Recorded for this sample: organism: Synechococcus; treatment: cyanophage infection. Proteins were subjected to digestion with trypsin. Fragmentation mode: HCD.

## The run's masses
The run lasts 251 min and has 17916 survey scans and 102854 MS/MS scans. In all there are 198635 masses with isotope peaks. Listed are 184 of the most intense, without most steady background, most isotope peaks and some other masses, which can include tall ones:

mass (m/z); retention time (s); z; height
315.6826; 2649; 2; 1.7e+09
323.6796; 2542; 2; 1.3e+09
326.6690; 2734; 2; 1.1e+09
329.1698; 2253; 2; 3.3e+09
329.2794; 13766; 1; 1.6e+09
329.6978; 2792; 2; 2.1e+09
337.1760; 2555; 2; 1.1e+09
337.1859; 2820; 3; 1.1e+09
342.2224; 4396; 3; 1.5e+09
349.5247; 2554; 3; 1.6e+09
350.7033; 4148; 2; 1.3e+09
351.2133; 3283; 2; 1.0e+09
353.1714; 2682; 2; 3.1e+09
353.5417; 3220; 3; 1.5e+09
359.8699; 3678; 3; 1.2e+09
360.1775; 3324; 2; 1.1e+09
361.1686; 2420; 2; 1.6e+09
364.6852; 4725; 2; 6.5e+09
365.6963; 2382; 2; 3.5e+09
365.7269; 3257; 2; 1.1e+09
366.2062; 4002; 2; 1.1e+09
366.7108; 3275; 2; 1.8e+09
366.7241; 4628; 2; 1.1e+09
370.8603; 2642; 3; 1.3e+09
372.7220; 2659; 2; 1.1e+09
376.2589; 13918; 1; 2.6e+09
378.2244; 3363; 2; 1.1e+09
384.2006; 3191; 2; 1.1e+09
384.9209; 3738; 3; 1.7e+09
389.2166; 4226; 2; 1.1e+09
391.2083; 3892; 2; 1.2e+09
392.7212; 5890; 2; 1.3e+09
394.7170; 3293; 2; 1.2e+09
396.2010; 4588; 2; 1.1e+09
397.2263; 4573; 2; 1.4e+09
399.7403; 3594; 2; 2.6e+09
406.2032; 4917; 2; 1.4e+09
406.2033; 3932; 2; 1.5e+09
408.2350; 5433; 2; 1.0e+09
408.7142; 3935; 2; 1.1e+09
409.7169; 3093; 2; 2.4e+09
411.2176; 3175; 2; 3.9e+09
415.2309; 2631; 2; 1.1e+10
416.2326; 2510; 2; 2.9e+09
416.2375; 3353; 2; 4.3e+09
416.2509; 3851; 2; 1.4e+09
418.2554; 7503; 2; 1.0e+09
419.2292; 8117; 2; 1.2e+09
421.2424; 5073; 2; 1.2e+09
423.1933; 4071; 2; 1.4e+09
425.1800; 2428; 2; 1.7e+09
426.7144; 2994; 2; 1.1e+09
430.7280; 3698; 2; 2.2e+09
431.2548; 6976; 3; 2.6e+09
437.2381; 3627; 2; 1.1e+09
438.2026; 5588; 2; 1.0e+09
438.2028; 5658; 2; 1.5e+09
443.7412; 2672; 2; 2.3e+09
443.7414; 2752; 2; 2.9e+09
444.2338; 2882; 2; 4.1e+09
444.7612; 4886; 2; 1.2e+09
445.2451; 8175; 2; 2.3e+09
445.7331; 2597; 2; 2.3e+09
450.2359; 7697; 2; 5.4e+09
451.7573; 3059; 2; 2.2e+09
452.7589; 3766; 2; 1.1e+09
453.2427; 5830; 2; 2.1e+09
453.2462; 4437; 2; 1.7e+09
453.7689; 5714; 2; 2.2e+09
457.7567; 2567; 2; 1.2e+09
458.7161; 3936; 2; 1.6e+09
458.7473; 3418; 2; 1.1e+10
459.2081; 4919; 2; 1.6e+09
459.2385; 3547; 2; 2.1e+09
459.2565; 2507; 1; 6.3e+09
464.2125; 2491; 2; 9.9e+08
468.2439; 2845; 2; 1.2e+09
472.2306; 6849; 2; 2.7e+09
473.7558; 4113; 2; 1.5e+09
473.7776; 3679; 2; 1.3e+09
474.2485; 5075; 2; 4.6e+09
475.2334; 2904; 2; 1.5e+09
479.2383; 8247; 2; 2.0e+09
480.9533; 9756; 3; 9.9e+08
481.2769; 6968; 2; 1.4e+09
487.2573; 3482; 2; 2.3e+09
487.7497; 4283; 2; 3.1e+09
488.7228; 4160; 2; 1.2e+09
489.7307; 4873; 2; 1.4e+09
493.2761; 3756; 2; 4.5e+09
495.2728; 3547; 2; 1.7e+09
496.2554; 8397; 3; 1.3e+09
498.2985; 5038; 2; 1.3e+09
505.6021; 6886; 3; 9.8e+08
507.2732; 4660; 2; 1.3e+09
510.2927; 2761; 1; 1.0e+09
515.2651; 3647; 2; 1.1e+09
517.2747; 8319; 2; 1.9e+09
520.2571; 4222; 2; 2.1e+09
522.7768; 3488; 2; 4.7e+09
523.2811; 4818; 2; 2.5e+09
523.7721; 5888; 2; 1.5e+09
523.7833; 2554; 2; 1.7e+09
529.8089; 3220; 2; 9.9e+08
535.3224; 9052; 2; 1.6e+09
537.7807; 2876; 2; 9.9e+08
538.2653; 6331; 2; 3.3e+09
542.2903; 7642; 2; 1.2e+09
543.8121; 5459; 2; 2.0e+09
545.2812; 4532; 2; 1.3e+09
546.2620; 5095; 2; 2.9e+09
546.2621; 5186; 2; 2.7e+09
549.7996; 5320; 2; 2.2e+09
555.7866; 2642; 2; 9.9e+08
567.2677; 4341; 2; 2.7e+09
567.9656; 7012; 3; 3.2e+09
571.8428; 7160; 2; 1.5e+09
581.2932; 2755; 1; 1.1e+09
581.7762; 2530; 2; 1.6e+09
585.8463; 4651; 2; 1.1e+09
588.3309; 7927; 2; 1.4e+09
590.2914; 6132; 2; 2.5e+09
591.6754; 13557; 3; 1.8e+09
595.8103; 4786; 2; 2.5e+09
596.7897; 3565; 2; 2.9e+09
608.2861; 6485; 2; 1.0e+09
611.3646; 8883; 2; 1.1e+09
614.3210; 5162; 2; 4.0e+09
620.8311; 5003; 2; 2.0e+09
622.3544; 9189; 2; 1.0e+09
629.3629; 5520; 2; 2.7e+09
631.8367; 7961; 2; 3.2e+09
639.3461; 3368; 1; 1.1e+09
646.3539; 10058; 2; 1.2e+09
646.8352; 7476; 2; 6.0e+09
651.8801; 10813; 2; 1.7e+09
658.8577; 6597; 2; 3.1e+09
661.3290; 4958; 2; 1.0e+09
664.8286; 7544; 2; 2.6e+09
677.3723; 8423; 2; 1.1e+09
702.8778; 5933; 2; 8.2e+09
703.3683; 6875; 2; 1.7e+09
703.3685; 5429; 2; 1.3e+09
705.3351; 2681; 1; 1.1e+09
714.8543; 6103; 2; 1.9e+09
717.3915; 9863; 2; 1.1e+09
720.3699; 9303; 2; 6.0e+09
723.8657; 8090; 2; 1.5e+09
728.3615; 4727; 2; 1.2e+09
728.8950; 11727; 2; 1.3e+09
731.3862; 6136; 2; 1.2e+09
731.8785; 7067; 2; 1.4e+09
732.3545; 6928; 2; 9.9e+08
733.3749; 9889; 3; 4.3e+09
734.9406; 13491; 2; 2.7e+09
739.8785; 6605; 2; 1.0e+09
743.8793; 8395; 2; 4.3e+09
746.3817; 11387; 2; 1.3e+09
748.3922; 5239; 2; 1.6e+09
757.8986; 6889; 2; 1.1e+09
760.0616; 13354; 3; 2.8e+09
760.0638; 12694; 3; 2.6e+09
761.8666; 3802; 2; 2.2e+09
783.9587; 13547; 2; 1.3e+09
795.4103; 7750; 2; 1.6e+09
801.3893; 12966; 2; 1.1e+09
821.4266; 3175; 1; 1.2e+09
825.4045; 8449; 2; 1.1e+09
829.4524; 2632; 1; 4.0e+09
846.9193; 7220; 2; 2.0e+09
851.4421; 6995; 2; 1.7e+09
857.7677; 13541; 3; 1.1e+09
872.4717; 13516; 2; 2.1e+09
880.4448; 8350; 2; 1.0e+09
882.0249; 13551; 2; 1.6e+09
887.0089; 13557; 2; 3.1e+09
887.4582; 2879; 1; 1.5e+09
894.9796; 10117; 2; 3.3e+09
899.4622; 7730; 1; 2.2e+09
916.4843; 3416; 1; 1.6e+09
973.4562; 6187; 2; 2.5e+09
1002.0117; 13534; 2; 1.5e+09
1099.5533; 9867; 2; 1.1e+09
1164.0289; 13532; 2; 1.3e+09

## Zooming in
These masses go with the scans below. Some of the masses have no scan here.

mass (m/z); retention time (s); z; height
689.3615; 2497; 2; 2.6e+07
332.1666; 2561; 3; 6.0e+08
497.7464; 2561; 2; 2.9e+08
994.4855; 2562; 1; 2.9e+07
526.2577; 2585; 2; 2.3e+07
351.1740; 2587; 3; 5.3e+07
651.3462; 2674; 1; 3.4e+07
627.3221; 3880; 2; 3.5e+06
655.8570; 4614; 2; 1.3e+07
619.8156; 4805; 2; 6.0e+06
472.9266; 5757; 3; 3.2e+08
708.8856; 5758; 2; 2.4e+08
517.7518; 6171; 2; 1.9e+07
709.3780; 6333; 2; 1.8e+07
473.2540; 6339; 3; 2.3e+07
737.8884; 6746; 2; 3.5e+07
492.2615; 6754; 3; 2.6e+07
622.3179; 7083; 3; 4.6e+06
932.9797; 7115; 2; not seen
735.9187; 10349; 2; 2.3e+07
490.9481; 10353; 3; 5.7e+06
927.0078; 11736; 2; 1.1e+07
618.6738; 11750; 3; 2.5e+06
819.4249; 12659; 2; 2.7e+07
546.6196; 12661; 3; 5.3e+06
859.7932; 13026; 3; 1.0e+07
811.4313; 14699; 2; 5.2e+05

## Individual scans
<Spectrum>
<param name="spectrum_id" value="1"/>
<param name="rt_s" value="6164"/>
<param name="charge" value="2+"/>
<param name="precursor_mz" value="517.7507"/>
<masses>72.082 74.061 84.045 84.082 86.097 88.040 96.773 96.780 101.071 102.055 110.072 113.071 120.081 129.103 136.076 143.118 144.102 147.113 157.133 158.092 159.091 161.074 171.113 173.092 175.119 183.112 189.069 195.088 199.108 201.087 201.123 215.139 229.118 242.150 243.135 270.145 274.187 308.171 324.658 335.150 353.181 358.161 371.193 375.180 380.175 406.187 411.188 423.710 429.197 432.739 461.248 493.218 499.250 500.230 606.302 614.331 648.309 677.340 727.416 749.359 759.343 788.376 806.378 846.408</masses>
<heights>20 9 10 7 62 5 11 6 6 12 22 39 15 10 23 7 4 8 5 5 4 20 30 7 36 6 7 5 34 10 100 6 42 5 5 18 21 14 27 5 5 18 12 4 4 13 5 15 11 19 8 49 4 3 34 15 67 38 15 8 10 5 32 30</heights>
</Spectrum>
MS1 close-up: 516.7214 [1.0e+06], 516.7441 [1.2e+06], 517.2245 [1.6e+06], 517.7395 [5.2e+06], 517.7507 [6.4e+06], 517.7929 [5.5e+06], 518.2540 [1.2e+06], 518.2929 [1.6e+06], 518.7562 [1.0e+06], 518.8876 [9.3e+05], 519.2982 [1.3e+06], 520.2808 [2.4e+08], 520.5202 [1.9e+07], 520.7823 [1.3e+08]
Match: VEEAIASC[Carbamidomethyl]R
Est. probability: 90%
Assigned peaks: [(72.082, "immonium V"), (84.045, "immonium E-H2O"), (86.097, "immonium L/I"), (102.055, "immonium E"), (158.092, "y1-NH3"), (173.092, "internal-EA-CO"), (175.119, "y1"), (201.087, "internal-EA"), (201.123, "a2"), (229.118, "b2"), (335.150, "y2"), (358.161, "b3"), (411.188, "b4-H2O"), (429.197, "b4"), (493.218, "y4"), (606.302, "y5"), (677.340, "y6"), (788.376, "y7-H2O"), (806.378, "y7")]

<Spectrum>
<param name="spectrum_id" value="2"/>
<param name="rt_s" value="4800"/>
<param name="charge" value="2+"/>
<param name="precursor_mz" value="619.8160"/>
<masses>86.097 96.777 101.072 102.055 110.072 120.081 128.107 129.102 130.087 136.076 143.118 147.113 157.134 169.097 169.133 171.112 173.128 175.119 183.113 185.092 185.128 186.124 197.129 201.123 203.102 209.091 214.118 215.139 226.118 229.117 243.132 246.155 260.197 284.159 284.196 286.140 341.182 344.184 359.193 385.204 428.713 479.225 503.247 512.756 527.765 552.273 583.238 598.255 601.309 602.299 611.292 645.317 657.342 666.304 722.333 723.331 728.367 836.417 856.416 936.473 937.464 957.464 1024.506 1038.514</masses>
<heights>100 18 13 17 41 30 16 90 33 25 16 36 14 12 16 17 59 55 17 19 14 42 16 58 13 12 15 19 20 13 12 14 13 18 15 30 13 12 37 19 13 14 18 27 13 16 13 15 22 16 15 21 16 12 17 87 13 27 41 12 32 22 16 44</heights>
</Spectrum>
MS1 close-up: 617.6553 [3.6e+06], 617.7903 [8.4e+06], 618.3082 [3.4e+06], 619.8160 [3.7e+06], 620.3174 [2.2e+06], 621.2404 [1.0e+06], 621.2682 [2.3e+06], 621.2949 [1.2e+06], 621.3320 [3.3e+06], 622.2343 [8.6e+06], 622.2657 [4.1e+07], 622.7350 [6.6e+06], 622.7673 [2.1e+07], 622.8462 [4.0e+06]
Match: VTTTIGYGSPN[Deamidated]K
Est. probability: 98%
Assigned peaks: [(86.097, "immonium L/I"), (129.102, "y1-H2O"), (130.087, "y1-NH3"), (136.076, "immonium Y"), (143.118, "internal-IG-CO"), (147.113, "y1"), (171.112, "internal-IG"), (173.128, "a2"), (183.113, "b2-H2O"), (185.092, "internal-SP"), (197.129, "internal-TI-H2O"), (201.123, "b2"), (203.102, "internal-TT"), (215.139, "internal-TI"), (284.159, "b3-H2O"), (341.182, "y3-H2O"), (359.193, "y3"), (385.204, "b4-H2O"), (503.247, "y5"), (666.304, "y6"), (723.331, "y7"), (836.417, "y8"), (937.464, "y9"), (1038.514, "y10")]

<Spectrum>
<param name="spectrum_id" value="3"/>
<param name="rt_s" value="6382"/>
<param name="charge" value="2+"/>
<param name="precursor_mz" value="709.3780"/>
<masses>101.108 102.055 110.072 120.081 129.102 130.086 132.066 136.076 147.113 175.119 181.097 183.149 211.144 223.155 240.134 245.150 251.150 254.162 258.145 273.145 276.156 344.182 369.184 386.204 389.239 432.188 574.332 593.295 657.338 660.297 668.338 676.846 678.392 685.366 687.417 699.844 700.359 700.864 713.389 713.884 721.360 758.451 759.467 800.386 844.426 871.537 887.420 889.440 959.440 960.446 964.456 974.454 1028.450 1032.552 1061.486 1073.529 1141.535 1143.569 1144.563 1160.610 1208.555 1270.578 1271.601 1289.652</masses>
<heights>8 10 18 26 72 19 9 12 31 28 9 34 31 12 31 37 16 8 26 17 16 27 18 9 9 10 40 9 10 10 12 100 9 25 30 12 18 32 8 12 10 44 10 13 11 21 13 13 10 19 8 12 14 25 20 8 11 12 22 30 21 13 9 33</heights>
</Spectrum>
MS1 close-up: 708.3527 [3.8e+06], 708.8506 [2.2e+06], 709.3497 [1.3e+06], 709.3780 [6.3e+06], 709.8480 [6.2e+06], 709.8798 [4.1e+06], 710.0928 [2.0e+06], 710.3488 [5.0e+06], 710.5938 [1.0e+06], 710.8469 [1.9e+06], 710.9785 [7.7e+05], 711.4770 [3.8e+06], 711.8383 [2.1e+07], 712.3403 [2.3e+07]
Match: KEQ[Deamidated]C[Carbamidomethyl]LALGTQLR
Est. probability: 70%
Not ruled out: none of these, 30%
Assigned peaks: [(101.108, "a1"), (102.055, "immonium E"), (175.119, "y1"), (240.134, "b2-H2O"), (258.145, "b2"), (574.332, "y5"), (660.297, "b5"), (687.417, "y6"), (700.864, "precursor-NH3++"), (758.451, "y7"), (844.426, "b7"), (871.537, "y8"), (1160.610, "y10"), (1289.652, "y11")]

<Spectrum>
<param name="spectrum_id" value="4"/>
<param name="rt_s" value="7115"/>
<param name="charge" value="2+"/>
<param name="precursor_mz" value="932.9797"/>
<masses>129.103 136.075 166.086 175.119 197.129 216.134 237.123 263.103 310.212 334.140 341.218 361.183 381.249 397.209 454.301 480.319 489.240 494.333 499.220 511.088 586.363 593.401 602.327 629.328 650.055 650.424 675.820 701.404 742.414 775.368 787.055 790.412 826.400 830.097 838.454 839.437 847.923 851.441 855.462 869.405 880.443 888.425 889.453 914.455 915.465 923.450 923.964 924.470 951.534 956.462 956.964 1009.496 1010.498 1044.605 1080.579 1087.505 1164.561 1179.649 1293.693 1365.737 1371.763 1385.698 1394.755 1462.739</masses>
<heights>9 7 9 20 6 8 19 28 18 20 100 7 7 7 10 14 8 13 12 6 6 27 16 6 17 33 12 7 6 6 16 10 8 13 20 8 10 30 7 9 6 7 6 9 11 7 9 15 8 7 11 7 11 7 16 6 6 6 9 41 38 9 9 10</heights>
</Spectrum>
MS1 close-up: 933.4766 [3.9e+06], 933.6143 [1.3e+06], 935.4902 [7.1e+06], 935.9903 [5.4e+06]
Match: AVDGQTNVEIHVLQGER
Est. probability: 99%
Assigned peaks: [(175.119, "y1"), (341.218, "internal-VLQ"), (361.183, "y3"), (489.240, "y4"), (602.327, "y5"), (701.404, "y6"), (790.412, "y14++"), (838.454, "y7"), (847.923, "y15++"), (923.964, "precursor-H2O++"), (924.470, "precursor-NH3++"), (951.534, "y8"), (1009.496, "b10-H2O"), (1080.579, "y9"), (1164.561, "b11"), (1179.649, "y10"), (1293.693, "y11"), (1394.755, "y12")]

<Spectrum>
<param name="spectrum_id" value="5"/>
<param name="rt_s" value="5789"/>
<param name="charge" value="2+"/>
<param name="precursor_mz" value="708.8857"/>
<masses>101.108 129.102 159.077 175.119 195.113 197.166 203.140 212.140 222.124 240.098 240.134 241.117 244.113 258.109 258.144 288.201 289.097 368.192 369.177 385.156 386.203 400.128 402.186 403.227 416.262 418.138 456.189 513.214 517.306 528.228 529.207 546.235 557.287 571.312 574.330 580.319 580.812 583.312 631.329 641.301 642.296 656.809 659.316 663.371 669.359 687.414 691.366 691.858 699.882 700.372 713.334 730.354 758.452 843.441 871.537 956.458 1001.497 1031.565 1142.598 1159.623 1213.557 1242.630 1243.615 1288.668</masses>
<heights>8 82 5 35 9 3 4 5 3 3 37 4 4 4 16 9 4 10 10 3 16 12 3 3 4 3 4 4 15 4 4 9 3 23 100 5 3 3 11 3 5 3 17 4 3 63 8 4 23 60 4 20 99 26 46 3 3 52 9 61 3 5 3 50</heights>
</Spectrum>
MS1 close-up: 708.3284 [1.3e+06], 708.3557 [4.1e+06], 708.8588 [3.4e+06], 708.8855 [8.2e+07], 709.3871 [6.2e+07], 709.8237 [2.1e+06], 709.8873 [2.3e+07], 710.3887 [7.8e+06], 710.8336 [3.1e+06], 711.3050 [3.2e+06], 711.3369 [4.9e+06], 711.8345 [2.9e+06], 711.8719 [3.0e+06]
Match: KEQC[Carbamidomethyl]LALGTQLR
Est. probability: 99%
Assigned peaks: [(101.108, "a1"), (159.077, "internal-GT"), (175.119, "y1"), (240.098, "internal-EQ-H2O"), (240.134, "b2-H2O"), (241.117, "b2-NH3"), (258.109, "internal-EQ"), (258.144, "b2"), (288.201, "y2"), (289.097, "internal-QC[Carbamidomethyl]"), (368.192, "b3-H2O"), (369.177, "b3-NH3"), (386.203, "b3"), (400.128, "internal-EQC[Carbamidomethyl]-H2O"), (416.262, "y3"), (418.138, "internal-EQC[Carbamidomethyl]"), (517.306, "y4"), (528.228, "b4-H2O"), (529.207, "b4-NH3"), (546.235, "b4"), (571.312, "y10-H2O++"), (574.330, "y5"), (580.319, "y10++"), (641.301, "b5-H2O"), (642.296, "b5-NH3"), (659.316, "b5"), (687.414, "y6"), (699.882, "precursor-H2O++"), (700.372, "precursor-NH3++"), (713.334, "b6-NH3"), (730.354, "b6"), (758.452, "y7"), (843.441, "b7"), (871.537, "y8"), (1001.497, "b9"), (1031.565, "y9"), (1142.598, "y10-NH3"), (1159.623, "y10"), (1288.668, "y11")]

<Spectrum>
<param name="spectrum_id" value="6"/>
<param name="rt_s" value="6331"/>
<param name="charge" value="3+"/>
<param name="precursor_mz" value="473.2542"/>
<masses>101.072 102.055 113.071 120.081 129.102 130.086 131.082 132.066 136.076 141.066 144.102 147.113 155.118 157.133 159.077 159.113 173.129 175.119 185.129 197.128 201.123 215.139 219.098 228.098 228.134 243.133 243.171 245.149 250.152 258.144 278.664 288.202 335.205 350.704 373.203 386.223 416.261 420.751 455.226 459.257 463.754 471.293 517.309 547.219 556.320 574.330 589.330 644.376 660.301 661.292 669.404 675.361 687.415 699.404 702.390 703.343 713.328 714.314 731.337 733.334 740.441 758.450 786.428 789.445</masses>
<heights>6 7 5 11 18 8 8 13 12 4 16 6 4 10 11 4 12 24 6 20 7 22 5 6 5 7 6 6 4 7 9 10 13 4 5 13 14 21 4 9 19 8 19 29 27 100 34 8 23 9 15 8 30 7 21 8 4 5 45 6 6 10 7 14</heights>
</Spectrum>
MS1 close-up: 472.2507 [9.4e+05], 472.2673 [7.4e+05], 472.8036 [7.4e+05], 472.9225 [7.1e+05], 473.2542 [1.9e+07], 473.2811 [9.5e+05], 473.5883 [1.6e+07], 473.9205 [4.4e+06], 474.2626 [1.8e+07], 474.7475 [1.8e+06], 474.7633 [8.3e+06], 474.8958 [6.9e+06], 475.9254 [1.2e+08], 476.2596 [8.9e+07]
Compared with scan 5, the neutral mass is about 0.98 Da heavier. Recurring here: that scan's b2, y1, y2, y3, y4, y5, y6 and y7. Shifted by that mass: that scan's b4 to 547.219, b5 to 660.301, b6 to 731.337.
Match: KEQ[Deamidated]C[Carbamidomethyl]LALGTQLR
Est. probability: 99%
Assigned peaks: [(101.072, "immonium Q"), (102.055, "immonium E"), (131.082, "internal-GT-CO"), (141.066, "internal-GT-H2O"), (157.133, "internal-LA-CO"), (159.077, "internal-GT"), (175.119, "y1"), (185.129, "internal-LA"), (250.152, "y4-H2O++"), (258.144, "b2"), (278.664, "y5-H2O++"), (288.202, "y2"), (335.205, "y6-H2O++"), (416.261, "y3"), (517.309, "y4"), (547.219, "b4"), (556.320, "y5-H2O"), (574.330, "y5"), (660.301, "b5"), (669.404, "y6-H2O"), (687.415, "y6"), (703.343, "a6"), (713.328, "b6-H2O"), (714.314, "b6-NH3"), (731.337, "b6"), (740.441, "y7-H2O"), (758.450, "y7")]

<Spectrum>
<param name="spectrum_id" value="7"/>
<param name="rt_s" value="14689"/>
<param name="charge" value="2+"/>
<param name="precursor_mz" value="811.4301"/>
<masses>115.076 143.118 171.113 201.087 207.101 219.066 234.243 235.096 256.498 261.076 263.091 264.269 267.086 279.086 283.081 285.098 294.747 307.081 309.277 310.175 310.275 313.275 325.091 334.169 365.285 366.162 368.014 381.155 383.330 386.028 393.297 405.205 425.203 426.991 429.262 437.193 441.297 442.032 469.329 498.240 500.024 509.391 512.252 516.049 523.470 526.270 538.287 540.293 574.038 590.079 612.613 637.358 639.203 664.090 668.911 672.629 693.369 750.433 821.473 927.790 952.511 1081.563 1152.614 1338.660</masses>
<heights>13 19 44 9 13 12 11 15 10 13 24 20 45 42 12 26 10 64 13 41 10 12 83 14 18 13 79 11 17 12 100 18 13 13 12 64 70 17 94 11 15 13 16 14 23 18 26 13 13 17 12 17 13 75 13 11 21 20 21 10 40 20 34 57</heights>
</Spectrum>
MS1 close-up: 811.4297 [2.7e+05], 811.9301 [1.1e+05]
Match: GLLGEAEMALVLDYK
Est. probability: 99%
Assigned peaks: [(143.118, "a2"), (171.113, "b2"), (310.175, "y2"), (425.203, "y3"), (538.287, "y4"), (637.358, "y5"), (750.433, "y6"), (821.473, "y7"), (952.511, "y8"), (1081.563, "y9"), (1152.614, "y10"), (1338.660, "y12")]

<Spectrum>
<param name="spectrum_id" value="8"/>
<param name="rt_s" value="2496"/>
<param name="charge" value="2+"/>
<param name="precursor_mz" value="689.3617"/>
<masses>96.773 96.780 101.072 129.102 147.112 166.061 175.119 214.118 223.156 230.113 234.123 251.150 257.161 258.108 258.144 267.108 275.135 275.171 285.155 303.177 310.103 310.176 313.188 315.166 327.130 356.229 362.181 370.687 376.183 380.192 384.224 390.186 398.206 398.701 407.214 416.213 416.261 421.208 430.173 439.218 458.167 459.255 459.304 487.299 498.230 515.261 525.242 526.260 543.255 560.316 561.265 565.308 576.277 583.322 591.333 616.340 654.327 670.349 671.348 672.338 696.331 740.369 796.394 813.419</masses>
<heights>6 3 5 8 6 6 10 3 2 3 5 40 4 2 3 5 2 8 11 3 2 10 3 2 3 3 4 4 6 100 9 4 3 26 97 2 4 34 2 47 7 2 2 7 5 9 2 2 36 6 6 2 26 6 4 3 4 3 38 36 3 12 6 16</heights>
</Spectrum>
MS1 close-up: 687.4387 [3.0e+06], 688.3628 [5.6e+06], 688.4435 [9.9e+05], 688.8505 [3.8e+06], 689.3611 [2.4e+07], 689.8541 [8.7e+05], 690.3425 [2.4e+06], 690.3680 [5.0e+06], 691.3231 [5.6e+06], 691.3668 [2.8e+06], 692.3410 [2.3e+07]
Match: unknown

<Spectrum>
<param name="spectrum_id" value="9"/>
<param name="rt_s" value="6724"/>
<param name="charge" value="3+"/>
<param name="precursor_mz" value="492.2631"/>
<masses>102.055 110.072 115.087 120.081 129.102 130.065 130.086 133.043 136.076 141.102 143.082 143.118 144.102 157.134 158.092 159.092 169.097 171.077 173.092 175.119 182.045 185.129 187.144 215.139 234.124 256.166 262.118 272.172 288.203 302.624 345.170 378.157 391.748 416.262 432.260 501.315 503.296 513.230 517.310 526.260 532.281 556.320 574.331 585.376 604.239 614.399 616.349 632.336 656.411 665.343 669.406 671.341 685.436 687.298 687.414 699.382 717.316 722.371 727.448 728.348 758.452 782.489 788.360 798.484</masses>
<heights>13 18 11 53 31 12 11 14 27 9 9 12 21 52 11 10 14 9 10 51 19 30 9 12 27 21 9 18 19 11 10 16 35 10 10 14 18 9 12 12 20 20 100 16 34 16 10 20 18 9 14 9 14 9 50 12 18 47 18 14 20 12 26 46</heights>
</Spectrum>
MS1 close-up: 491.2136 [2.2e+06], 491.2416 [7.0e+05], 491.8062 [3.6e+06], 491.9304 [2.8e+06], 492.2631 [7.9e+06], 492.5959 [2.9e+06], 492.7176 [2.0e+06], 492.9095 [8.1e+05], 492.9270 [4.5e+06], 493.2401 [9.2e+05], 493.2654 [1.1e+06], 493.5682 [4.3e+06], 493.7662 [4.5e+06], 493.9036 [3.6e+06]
Relative to scan 5, this peptide measures about 58.01 Da heavier. Recurring here: scan 5's y1, y2, y3, y4, y5, y6 and y7. Moved by the same mass: that scan's b4 to 604.239, b6 to 788.360.
Match: K[Carboxymethyl]EQC[Carbamidomethyl]LALGTQLR
Est. probability: 55%
Not ruled out: none of these, 45%
Assigned peaks: [(102.055, "immonium E"), (133.043, "immonium C(cam)"), (158.092, "y1-NH3"), (175.119, "y1"), (288.203, "y2"), (302.624, "b4++"), (416.262, "y3"), (517.310, "y4"), (556.320, "y5-H2O"), (574.331, "y5"), (604.239, "b4"), (669.406, "y6-H2O"), (687.414, "y6"), (758.452, "y7"), (788.360, "b6")]

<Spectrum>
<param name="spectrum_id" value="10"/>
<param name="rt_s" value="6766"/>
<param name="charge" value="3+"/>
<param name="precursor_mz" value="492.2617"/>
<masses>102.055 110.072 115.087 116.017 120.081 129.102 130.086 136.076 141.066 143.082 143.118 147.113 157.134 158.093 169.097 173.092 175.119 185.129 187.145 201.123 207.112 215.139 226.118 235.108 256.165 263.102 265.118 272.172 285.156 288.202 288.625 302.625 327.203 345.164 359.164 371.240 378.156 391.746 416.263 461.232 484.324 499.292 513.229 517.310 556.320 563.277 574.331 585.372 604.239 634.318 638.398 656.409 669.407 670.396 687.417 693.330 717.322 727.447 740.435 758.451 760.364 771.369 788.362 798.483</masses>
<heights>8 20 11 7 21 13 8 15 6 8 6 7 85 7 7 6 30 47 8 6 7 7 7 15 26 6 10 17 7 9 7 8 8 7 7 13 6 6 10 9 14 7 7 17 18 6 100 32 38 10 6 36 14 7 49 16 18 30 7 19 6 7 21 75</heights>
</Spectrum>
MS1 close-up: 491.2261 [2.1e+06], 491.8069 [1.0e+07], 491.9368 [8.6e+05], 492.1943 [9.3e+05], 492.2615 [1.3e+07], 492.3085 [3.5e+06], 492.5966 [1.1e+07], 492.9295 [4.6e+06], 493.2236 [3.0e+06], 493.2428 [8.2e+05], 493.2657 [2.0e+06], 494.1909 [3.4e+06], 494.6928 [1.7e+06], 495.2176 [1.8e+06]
Relative to scan 5, the neutral mass is about 58.01 Da heavier. The peaks in common include that scan's y1, y2, y3, y4, y5, y6 and y7. Shifted by that mass: scan 5's b4 to 604.239, b5 to 717.322, b6 to 788.362.
Match: K[Carboxymethyl]EQC[Carbamidomethyl]LALGTQLR
Est. probability: 55%
Not ruled out: none of these, 45%
Assigned peaks: [(102.055, "immonium E"), (158.093, "y1-NH3"), (175.119, "y1"), (288.202, "y2"), (302.625, "b4++"), (359.164, "b5++"), (416.263, "y3"), (499.292, "y4-H2O"), (517.310, "y4"), (556.320, "y5-H2O"), (574.331, "y5"), (604.239, "b4"), (669.407, "y6-H2O"), (670.396, "y6-NH3"), (687.417, "y6"), (717.322, "b5"), (740.435, "y7-H2O"), (758.451, "y7"), (760.364, "a6"), (788.362, "b6")]

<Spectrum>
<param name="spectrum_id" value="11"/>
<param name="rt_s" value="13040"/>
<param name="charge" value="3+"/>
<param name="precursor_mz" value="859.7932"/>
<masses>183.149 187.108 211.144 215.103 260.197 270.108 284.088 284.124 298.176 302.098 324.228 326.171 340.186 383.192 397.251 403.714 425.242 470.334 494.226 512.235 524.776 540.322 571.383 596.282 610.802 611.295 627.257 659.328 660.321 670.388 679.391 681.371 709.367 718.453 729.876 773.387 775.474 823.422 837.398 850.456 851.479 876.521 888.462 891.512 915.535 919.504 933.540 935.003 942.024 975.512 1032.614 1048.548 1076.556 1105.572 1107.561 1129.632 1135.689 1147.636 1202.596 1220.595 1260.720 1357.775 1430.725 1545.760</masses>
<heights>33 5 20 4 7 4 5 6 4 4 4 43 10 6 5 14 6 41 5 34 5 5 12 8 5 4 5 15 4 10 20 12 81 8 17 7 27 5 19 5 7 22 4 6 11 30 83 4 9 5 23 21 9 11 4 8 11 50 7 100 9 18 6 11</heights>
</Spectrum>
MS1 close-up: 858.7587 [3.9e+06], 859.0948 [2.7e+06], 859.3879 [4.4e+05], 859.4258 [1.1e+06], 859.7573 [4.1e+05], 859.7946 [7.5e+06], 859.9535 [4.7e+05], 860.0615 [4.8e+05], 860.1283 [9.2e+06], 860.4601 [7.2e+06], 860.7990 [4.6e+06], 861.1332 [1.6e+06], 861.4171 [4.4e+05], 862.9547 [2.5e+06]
Match: YREFLPIEGDPIDVGTGFTPLLK
Est. probability: 99%
Assigned peaks: [(183.149, "internal-LP-CO"), (187.108, "internal-DV-CO"), (211.144, "internal-LP"), (215.103, "internal-DV"), (260.197, "y2"), (270.108, "internal-GDP"), (284.088, "internal-EGD-H2O"), (302.098, "internal-EGD"), (324.228, "internal-LPI"), (326.171, "internal-DPI"), (340.186, "internal-PIE"), (383.192, "internal-GDPI"), (403.714, "b6++"), (425.242, "internal-PIDV"), (470.334, "y4"), (512.235, "internal-PIEGD"), (524.776, "b8++"), (571.383, "y5"), (596.282, "b4"), (610.802, "b10++"), (659.328, "b11++"), (670.388, "y13-H2O++"), (679.391, "y13++"), (681.371, "a5"), (709.367, "b5"), (718.453, "y6"), (773.387, "b13++"), (775.474, "y7"), (876.521, "y8"), (891.512, "a7"), (915.535, "y9-H2O"), (919.504, "b7"), (933.540, "y9"), (935.003, "y18++"), (1032.614, "y10"), (1048.548, "b8"), (1105.572, "b9"), (1129.632, "y11-H2O"), (1147.636, "y11"), (1220.595, "b10"), (1260.720, "y12"), (1357.775, "y13"), (1430.725, "b12"), (1545.760, "b13")]

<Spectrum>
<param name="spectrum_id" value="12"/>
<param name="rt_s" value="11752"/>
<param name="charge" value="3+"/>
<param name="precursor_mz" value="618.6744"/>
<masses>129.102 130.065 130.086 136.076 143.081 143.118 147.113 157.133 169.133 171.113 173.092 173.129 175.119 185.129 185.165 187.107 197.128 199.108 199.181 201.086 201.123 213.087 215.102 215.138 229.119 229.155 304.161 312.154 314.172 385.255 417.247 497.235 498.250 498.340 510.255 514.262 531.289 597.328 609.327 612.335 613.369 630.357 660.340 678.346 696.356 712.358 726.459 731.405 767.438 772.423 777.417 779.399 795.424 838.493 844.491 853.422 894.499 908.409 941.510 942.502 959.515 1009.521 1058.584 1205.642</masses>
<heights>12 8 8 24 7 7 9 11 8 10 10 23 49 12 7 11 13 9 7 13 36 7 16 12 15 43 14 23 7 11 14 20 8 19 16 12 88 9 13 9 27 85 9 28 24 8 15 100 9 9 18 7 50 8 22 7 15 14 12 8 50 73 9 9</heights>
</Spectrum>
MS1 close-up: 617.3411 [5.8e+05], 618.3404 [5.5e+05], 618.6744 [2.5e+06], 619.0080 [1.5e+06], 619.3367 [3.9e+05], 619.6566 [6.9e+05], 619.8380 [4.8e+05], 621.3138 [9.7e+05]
Match: VPTPN[Deamidated]VSVVDLTVNLER with an M+1 precursor
Est. probability: 90%
Assigned peaks: [(169.133, "a2"), (171.113, "internal-PT-CO"), (173.129, "internal-TV-CO"), (175.119, "y1"), (187.107, "internal-VS"), (197.128, "b2"), (199.108, "internal-PT"), (201.123, "internal-TV"), (213.087, "internal-PN[Deamidated]"), (215.102, "internal-N[Deamidated]V"), (215.138, "internal-LT"), (229.119, "internal-DL"), (304.161, "y2"), (312.154, "internal-PN[Deamidated]V"), (314.172, "internal-VVD"), (417.247, "y3"), (510.255, "b5"), (514.262, "y4-NH3"), (531.289, "y4"), (597.328, "internal-PN[Deamidated]VSVV"), (609.327, "b6"), (612.335, "precursor-H2O+++"), (630.357, "y5"), (678.346, "b7-H2O"), (696.356, "b7"), (731.405, "y6"), (777.417, "b8-H2O"), (795.424, "b8"), (844.491, "y7"), (894.499, "b9"), (941.510, "y8-H2O"), (959.515, "y8"), (1009.521, "b10"), (1058.584, "y9"), (1205.642, "b12-H2O")]

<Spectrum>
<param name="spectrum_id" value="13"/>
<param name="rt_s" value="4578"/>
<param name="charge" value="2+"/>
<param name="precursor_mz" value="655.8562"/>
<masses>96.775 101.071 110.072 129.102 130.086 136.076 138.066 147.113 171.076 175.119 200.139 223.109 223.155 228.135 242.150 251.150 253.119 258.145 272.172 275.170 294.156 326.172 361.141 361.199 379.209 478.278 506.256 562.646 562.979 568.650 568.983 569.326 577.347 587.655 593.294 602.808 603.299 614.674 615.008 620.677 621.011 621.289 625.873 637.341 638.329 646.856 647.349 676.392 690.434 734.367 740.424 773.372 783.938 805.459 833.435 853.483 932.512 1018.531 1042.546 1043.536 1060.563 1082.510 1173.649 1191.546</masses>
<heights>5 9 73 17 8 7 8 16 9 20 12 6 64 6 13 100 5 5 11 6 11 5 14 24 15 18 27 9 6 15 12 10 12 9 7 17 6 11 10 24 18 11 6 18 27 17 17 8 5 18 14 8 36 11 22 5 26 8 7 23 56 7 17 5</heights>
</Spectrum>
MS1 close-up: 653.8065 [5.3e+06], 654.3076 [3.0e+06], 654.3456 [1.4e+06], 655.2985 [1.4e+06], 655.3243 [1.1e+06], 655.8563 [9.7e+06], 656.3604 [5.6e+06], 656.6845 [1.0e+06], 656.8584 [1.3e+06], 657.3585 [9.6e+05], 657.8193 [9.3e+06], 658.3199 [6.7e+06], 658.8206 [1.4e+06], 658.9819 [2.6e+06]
Match: HLQVVQ[Deamidated]DGSAKK
Est. probability: 90%
Assigned peaks: [(101.071, "immonium Q"), (110.072, "immonium H"), (129.102, "y1-H2O"), (130.086, "y1-NH3"), (147.113, "y1"), (200.139, "internal-AK"), (223.155, "a2"), (228.135, "internal-QV"), (242.150, "internal-LQ"), (251.150, "b2"), (361.199, "b3-H2O"), (379.209, "b3"), (478.278, "b4"), (577.347, "b5"), (646.856, "precursor-H2O++"), (647.349, "precursor-NH3++"), (734.367, "y7"), (833.435, "y8"), (932.512, "y9"), (1042.546, "y10-H2O"), (1043.536, "y10-NH3"), (1060.563, "y10"), (1173.649, "y11")]

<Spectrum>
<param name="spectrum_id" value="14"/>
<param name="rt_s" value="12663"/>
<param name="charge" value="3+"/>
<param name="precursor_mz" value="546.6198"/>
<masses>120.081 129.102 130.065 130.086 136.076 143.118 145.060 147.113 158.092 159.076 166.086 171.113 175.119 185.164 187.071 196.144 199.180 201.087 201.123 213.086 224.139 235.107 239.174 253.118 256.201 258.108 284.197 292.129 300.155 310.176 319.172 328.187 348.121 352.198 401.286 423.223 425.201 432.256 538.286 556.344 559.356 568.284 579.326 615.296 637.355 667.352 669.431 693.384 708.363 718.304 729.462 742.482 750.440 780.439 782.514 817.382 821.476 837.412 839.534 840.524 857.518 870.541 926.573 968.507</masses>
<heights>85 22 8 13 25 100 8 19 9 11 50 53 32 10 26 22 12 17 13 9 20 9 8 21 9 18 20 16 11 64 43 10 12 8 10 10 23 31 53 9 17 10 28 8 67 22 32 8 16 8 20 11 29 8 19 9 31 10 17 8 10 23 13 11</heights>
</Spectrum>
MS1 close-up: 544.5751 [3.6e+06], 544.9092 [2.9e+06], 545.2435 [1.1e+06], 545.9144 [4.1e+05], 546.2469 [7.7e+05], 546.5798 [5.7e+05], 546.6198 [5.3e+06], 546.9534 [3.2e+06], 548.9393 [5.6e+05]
Against scan 7, this peptide measures about 15.99 Da heavier. The peaks in common include that scan's b2, y2, y3, y4, y5, y6 and y7. Moved by the same mass: that scan's y8 to 968.507.
Match: GLLGEAEM[Oxidation]ALVLDYK
Est. probability: 99%
Assigned peaks: [(129.102, "y1-H2O"), (130.086, "y1-NH3"), (136.076, "immonium Y"), (143.118, "a2"), (147.113, "y1"), (171.113, "b2"), (256.201, "a3"), (258.108, "internal-GEA"), (284.197, "b3"), (300.155, "internal-LGE"), (310.176, "y2"), (328.187, "internal-VLD"), (348.121, "internal-AEM[Oxidation]"), (425.201, "y3"), (538.286, "y4"), (637.355, "y5"), (750.440, "y6"), (817.382, "b8"), (821.476, "y7"), (968.507, "y8")]

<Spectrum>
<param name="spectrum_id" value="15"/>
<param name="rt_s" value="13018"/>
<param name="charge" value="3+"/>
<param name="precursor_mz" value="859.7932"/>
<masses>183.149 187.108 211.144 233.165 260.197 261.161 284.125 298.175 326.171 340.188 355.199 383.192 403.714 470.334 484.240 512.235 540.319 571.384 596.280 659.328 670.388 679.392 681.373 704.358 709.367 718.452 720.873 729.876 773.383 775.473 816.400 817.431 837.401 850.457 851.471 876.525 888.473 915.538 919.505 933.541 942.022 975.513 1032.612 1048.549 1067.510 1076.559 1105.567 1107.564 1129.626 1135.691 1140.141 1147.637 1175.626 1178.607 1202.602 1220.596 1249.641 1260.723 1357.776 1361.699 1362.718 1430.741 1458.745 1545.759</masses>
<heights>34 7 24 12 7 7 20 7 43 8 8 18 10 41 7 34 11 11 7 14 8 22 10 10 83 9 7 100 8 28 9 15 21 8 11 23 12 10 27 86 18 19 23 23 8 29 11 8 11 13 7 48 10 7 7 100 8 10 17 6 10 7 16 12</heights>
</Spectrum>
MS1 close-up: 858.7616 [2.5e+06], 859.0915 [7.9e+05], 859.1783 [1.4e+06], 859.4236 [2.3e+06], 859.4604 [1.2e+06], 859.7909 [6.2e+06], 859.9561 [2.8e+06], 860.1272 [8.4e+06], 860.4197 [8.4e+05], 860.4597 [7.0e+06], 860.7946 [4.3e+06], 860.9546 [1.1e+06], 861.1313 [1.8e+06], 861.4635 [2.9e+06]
The same precursor as scan 11 and at about the same time. Shared peaks include scan 11's y7, y8, y9, y10, y11, y12, y13 and y13++.
Match: YREFLPIEGDPIDVGTGFTPLLK
Est. probability: 99%
Assigned peaks: [(183.149, "internal-LP-CO"), (211.144, "internal-LP"), (233.165, "internal-FL-CO"), (260.197, "y2"), (261.161, "internal-FL"), (326.171, "internal-DPI"), (340.188, "internal-PIE"), (383.192, "internal-GDPI"), (403.714, "b6++"), (470.334, "y4"), (512.235, "internal-PIEGD"), (571.384, "y5"), (596.280, "b4"), (659.328, "b11++"), (670.388, "y13-H2O++"), (679.392, "y13++"), (681.373, "a5"), (709.367, "b5"), (718.452, "y6"), (773.383, "b13++"), (775.473, "y7"), (876.525, "y8"), (915.538, "y9-H2O"), (919.505, "b7"), (933.541, "y9"), (1032.612, "y10"), (1048.549, "b8"), (1105.567, "b9"), (1129.626, "y11-H2O"), (1147.637, "y11"), (1220.596, "b10"), (1260.723, "y12"), (1357.776, "y13"), (1430.741, "b12"), (1545.759, "b13")]

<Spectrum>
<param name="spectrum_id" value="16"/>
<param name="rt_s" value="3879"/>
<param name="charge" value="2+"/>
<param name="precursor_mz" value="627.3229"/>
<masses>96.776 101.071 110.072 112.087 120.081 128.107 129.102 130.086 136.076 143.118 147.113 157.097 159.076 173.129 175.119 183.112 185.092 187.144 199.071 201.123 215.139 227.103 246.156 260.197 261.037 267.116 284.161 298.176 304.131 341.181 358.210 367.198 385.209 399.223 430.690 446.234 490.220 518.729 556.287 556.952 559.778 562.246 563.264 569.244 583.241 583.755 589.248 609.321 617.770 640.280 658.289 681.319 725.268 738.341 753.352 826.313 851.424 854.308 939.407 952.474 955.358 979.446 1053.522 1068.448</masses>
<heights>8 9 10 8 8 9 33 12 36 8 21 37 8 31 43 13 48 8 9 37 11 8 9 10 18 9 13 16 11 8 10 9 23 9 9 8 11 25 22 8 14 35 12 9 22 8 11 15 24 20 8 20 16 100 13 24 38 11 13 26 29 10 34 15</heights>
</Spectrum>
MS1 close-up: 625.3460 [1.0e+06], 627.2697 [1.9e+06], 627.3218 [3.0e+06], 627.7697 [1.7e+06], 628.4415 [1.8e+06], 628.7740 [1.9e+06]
Match: no reliable match

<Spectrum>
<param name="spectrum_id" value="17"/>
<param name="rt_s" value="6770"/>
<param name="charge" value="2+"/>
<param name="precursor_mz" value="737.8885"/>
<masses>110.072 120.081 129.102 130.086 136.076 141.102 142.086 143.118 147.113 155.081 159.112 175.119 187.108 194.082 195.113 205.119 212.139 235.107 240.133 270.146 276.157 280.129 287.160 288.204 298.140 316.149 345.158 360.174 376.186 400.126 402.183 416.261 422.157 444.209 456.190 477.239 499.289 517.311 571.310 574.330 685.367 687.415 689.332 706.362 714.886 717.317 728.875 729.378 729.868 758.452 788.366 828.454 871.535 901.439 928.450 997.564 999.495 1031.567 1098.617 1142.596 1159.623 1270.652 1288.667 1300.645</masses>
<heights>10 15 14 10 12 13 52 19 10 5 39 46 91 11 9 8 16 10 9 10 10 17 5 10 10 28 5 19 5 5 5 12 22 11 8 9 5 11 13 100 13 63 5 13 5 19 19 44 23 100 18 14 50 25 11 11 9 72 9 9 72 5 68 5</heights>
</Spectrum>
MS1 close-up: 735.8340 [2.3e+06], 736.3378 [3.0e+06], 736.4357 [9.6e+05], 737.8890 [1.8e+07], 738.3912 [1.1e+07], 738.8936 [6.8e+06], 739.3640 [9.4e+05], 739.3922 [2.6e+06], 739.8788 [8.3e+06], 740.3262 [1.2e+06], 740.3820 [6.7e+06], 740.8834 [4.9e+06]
Against scan 5, the neutral mass is about 58.01 Da heavier. Recurring here: scan 5's y4, y5, y6, y7, y8, y9, y10 and y11. Shifted by that mass: scan 5's b2 to 316.149, b3 to 444.209, b5 to 717.317, b6 to 788.366, b7 to 901.439.
Match: K[Carboxymethyl]EQC[Carbamidomethyl]LALGTQLR
Est. probability: 75%
Not ruled out: none of these, 25%
Assigned peaks: [(159.112, "a1"), (175.119, "y1"), (288.204, "y2"), (298.140, "b2-H2O"), (316.149, "b2"), (345.158, "internal-C[Carbamidomethyl]LA"), (402.183, "internal-QC[Carbamidomethyl]L"), (416.261, "y3"), (444.209, "b3"), (517.311, "y4"), (571.310, "y10-H2O++"), (574.330, "y5"), (687.415, "y6"), (689.332, "a5"), (717.317, "b5"), (728.875, "precursor-H2O++"), (729.378, "precursor-NH3++"), (758.452, "y7"), (788.366, "b6"), (871.535, "y8"), (901.439, "b7"), (1031.567, "y9"), (1142.596, "y10-NH3"), (1159.623, "y10"), (1270.652, "y11-H2O"), (1288.667, "y11"), (1300.645, "b11")]

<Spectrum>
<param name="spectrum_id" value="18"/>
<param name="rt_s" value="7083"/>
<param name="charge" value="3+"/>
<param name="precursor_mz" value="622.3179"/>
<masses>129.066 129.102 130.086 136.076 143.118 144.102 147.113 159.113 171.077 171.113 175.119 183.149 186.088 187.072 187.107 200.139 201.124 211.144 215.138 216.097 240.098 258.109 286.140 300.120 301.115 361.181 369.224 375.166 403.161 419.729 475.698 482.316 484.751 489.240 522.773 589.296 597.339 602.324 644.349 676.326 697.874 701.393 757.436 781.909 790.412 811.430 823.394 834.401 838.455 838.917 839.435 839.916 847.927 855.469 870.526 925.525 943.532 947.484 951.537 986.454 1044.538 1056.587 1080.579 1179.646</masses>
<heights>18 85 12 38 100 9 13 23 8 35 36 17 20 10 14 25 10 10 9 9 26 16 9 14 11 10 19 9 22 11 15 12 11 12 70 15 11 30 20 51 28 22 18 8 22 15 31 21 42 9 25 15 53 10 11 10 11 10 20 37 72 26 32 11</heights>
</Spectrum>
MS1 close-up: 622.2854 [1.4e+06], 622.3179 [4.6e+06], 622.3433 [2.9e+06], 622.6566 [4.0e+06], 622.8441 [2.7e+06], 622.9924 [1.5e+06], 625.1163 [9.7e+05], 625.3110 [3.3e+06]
Same neutral mass as scan 4, at another charge. The peaks in common include that scan's y5, y6, y7, y8, y9, y10, y14++ and y15++.
Match: AVDGQTNVEIHVLQGER
Est. probability: 90%
Assigned peaks: [(143.118, "a2"), (171.113, "b2"), (175.119, "y1"), (286.140, "b3"), (301.115, "internal-DGQ"), (361.181, "y3"), (419.729, "y7++"), (489.240, "y4"), (602.324, "y5"), (697.874, "y12++"), (701.393, "y6"), (790.412, "y14++"), (838.455, "y7"), (838.917, "y15-H2O++"), (847.927, "y15++"), (951.537, "y8"), (1080.579, "y9"), (1179.646, "y10")]

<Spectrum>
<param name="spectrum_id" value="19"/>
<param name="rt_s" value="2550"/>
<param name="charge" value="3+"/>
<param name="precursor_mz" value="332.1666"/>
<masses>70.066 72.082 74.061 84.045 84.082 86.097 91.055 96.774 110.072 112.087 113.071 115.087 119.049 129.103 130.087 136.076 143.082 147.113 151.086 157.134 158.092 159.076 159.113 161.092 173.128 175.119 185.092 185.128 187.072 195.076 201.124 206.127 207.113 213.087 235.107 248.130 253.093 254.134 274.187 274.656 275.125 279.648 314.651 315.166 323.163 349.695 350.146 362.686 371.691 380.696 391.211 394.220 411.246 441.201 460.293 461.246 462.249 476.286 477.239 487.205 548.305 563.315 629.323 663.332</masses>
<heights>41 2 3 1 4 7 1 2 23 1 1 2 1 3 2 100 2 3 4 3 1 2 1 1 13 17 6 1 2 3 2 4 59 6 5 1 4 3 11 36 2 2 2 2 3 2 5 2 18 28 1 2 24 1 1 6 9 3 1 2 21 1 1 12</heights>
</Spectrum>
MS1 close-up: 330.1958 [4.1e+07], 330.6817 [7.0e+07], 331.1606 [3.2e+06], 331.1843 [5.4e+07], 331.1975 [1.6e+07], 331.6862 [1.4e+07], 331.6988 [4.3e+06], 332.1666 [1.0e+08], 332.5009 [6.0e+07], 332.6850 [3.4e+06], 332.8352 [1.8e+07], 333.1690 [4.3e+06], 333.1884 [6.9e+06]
Match: AYPDHHVR
Est. probability: 99%
Assigned peaks: [(70.066, "immonium P"), (72.082, "immonium V"), (110.072, "immonium H"), (112.087, "immonium R-NH3"), (136.076, "immonium Y"), (158.092, "y1-NH3"), (175.119, "y1"), (185.092, "internal-PD-CO"), (206.127, "y3++"), (207.113, "a2"), (213.087, "internal-PD"), (235.107, "b2"), (253.093, "internal-DH"), (254.134, "y6+++"), (274.187, "y2"), (274.656, "y4++"), (275.125, "internal-HH"), (323.163, "y5-H2O++"), (350.146, "internal-PDH"), (371.691, "y6-H2O++"), (380.696, "y6++"), (394.220, "y3-NH3"), (411.246, "y3"), (487.205, "internal-PDHH"), (548.305, "y4"), (663.332, "y5")]

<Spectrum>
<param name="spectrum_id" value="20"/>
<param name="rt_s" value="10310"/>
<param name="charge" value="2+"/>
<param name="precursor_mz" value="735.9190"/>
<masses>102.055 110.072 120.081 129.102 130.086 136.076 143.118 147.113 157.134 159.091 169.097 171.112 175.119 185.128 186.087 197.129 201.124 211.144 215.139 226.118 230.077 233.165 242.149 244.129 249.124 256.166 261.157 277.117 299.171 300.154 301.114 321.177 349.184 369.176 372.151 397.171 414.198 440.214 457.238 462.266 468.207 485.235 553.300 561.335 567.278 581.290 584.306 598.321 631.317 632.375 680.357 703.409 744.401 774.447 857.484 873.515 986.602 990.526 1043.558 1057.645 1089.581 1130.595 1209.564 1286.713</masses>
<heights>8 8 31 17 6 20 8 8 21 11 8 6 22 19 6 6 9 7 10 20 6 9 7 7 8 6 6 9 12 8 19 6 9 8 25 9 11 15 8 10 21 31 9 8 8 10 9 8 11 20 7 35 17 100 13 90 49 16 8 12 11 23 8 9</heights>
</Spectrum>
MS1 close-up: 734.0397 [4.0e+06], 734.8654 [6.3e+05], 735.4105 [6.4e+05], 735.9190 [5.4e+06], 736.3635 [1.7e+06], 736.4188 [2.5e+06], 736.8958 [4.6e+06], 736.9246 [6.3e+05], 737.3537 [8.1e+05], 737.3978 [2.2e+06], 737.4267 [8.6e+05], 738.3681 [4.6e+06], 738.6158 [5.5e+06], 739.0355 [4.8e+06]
Match: IADNALVAAAVLSSR
Est. probability: 99%
Assigned peaks: [(143.118, "internal-VA-CO"), (157.134, "a2"), (171.112, "internal-VA"), (175.119, "y1"), (185.128, "b2"), (186.087, "internal-NA"), (201.124, "internal-LS"), (230.077, "internal-DN"), (242.149, "internal-VAA"), (299.171, "internal-NAL"), (300.154, "b3"), (301.114, "internal-ADN"), (349.184, "y3"), (372.151, "internal-ADNA"), (397.171, "b4-NH3"), (414.198, "b4"), (457.238, "a5"), (462.266, "y4"), (468.207, "b5-NH3"), (485.235, "b5"), (561.335, "y5"), (581.290, "b6-NH3"), (598.321, "b6"), (632.375, "y6"), (680.357, "b7-NH3"), (703.409, "y7"), (774.447, "y8"), (873.515, "y9"), (986.602, "y10"), (1057.645, "y11"), (1286.713, "y13")]

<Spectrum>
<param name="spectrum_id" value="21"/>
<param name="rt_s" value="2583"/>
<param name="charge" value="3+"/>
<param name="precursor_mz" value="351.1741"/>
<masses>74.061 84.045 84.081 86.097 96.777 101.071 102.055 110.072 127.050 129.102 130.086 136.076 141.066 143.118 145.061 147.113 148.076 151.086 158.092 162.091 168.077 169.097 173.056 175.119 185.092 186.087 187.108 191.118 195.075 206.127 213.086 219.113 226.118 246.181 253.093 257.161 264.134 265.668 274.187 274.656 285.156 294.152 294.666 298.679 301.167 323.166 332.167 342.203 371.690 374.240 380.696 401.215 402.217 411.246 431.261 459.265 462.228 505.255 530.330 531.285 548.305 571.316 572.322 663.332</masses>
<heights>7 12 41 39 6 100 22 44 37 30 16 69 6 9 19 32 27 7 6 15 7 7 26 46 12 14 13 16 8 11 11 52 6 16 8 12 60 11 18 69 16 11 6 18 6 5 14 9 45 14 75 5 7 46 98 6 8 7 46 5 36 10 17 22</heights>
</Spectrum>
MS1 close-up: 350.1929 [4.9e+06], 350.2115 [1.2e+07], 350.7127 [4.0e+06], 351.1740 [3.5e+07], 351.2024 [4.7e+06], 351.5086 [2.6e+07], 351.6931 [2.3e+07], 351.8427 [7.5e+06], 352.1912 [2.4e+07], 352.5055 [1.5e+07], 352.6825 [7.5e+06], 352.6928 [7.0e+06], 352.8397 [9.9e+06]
Relative to scan 19, the neutral mass is about 57.02 Da heavier. Recurring here: that scan's y1, y2, y3, y3++, y4, y4++, y5 and y6++.
Match: [Carbamidomethyl]-AYPDHHVR
Est. probability: 90%
Assigned peaks: [(101.071, "a1"), (110.072, "immonium H"), (136.076, "immonium Y"), (158.092, "y1-NH3"), (175.119, "y1"), (185.092, "internal-PD-CO"), (206.127, "y3++"), (213.086, "internal-PD"), (253.093, "internal-DH"), (257.161, "y2-NH3"), (264.134, "a2"), (274.187, "y2"), (274.656, "y4++"), (323.166, "y5-H2O++"), (332.167, "y5++"), (371.690, "y6-H2O++"), (380.696, "y6++"), (411.246, "y3"), (462.228, "y7++"), (548.305, "y4"), (663.332, "y5")]

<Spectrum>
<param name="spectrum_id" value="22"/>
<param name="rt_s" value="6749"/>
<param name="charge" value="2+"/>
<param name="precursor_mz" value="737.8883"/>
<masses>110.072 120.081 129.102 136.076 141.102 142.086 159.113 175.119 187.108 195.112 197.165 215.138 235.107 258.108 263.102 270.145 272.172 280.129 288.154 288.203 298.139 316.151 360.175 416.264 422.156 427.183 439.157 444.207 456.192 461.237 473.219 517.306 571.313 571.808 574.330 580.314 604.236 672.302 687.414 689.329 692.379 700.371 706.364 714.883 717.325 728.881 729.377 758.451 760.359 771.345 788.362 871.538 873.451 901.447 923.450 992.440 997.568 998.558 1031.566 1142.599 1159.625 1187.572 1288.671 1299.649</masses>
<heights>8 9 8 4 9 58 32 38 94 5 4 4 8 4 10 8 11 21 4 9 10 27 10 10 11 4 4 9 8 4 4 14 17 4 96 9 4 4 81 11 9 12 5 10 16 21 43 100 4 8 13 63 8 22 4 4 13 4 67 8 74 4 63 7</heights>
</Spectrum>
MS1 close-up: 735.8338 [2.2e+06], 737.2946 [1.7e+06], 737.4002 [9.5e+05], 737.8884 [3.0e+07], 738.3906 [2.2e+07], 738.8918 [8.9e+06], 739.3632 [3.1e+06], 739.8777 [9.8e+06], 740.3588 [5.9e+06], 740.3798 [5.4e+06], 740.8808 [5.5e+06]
Relative to scan 5, the neutral mass is about 58.01 Da heavier. Recurring here: that scan's y5, y6, y7, y8, y9, y10, y10++ and y11. Moved by the same mass: scan 5's b2 to 316.151, b3 to 444.207, b4 to 604.236, b5 to 717.325, b6 to 788.362.
Match: K[Carboxymethyl]EQC[Carbamidomethyl]LALGTQLR
Est. probability: 75%
Not ruled out: none of these, 25%
Assigned peaks: [(159.113, "a1"), (175.119, "y1"), (258.108, "internal-EQ"), (288.154, "a2"), (288.203, "y2"), (298.139, "b2-H2O"), (316.151, "b2"), (416.264, "y3"), (427.183, "b3-NH3"), (444.207, "b3"), (473.219, "internal-QC[Carbamidomethyl]LA"), (517.306, "y4"), (571.313, "y10-H2O++"), (571.808, "y10-NH3++"), (574.330, "y5"), (580.314, "y10++"), (604.236, "b4"), (687.414, "y6"), (689.329, "a5"), (717.325, "b5"), (728.881, "precursor-H2O++"), (729.377, "precursor-NH3++"), (758.451, "y7"), (788.362, "b6"), (871.538, "y8"), (873.451, "a7"), (901.447, "b7"), (1031.566, "y9"), (1142.599, "y10-NH3"), (1159.625, "y10"), (1187.572, "b10"), (1288.671, "y11")]

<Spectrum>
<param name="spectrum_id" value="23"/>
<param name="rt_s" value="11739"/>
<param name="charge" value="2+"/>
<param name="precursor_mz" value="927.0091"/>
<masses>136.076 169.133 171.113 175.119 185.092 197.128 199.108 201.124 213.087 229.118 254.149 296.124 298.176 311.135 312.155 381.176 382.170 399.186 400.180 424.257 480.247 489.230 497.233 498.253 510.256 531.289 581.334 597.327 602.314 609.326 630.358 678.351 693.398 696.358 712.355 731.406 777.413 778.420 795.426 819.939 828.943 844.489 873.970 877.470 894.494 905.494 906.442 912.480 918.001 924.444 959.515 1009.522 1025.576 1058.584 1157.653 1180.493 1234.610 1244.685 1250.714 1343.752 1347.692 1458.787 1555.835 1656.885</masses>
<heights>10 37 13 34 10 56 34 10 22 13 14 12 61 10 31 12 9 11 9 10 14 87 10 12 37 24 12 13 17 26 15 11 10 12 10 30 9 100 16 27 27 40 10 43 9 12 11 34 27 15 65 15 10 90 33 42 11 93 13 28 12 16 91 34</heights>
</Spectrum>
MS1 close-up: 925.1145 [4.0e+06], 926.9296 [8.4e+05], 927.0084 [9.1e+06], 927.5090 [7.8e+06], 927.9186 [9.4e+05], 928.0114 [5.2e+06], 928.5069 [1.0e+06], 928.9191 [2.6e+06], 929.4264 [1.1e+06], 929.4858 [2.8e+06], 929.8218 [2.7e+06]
Match: VPTPN[Deamidated]VSVVDLTVNLER
Est. probability: 99%
Assigned peaks: [(169.133, "a2"), (171.113, "internal-PT-CO"), (175.119, "y1"), (185.092, "internal-PN[Deamidated]-CO"), (197.128, "b2"), (199.108, "internal-PT"), (201.124, "internal-TV"), (213.087, "internal-PN[Deamidated]"), (229.118, "internal-DL"), (298.176, "b3"), (312.155, "internal-PN[Deamidated]V"), (399.186, "internal-PN[Deamidated]VS"), (498.253, "internal-PN[Deamidated]VSV"), (510.256, "b5"), (531.289, "y4"), (597.327, "internal-PN[Deamidated]VSVV"), (609.326, "b6"), (630.358, "y5"), (678.351, "b7-H2O"), (696.358, "b7"), (731.406, "y6"), (777.413, "b8-H2O"), (778.420, "y14++"), (795.426, "b8"), (819.939, "y15-H2O++"), (828.943, "y15++"), (844.489, "y7"), (877.470, "y16++"), (894.494, "b9"), (918.001, "precursor-H2O++"), (959.515, "y8"), (1009.522, "b10"), (1058.584, "y9"), (1157.653, "y10"), (1244.685, "y11"), (1343.752, "y12"), (1458.787, "y13"), (1555.835, "y14"), (1656.885, "y15")]

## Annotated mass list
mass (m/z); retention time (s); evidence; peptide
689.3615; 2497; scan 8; no label
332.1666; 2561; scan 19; AYPDHHVR
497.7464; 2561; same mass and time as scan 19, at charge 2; AYPDHHVR
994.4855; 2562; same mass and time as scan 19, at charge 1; AYPDHHVR
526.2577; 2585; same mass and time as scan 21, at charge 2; [Carbamidomethyl]-AYPDHHVR
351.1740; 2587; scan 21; [Carbamidomethyl]-AYPDHHVR
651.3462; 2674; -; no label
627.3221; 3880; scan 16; no label
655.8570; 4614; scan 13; HLQVVQ[Deamidated]DGSAKK
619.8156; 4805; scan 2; VTTTIGYGSPN[Deamidated]K
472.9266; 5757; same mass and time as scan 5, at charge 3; KEQC[Carbamidomethyl]LALGTQLR
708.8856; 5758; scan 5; KEQC[Carbamidomethyl]LALGTQLR
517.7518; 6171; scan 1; VEEAIASC[Carbamidomethyl]R
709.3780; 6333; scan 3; KEQ[Deamidated]C[Carbamidomethyl]LALGTQLR (uncertain)
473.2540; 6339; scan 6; KEQ[Deamidated]C[Carbamidomethyl]LALGTQLR
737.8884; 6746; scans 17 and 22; K[Carboxymethyl]EQC[Carbamidomethyl]LALGTQLR (uncertain)
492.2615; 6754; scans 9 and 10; K[Carboxymethyl]EQC[Carbamidomethyl]LALGTQLR (uncertain)
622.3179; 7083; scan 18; AVDGQTNVEIHVLQGER
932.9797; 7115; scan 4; AVDGQTNVEIHVLQGER
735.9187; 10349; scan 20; IADNALVAAAVLSSR
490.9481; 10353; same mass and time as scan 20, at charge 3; IADNALVAAAVLSSR
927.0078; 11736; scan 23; VPTPN[Deamidated]VSVVDLTVNLER
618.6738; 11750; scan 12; VPTPN[Deamidated]VSVVDLTVNLER with an M+1 precursor
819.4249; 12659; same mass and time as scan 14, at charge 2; GLLGEAEM[Oxidation]ALVLDYK
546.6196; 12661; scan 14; GLLGEAEM[Oxidation]ALVLDYK
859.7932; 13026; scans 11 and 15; YREFLPIEGDPIDVGTGFTPLLK
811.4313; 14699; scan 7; GLLGEAEMALVLDYK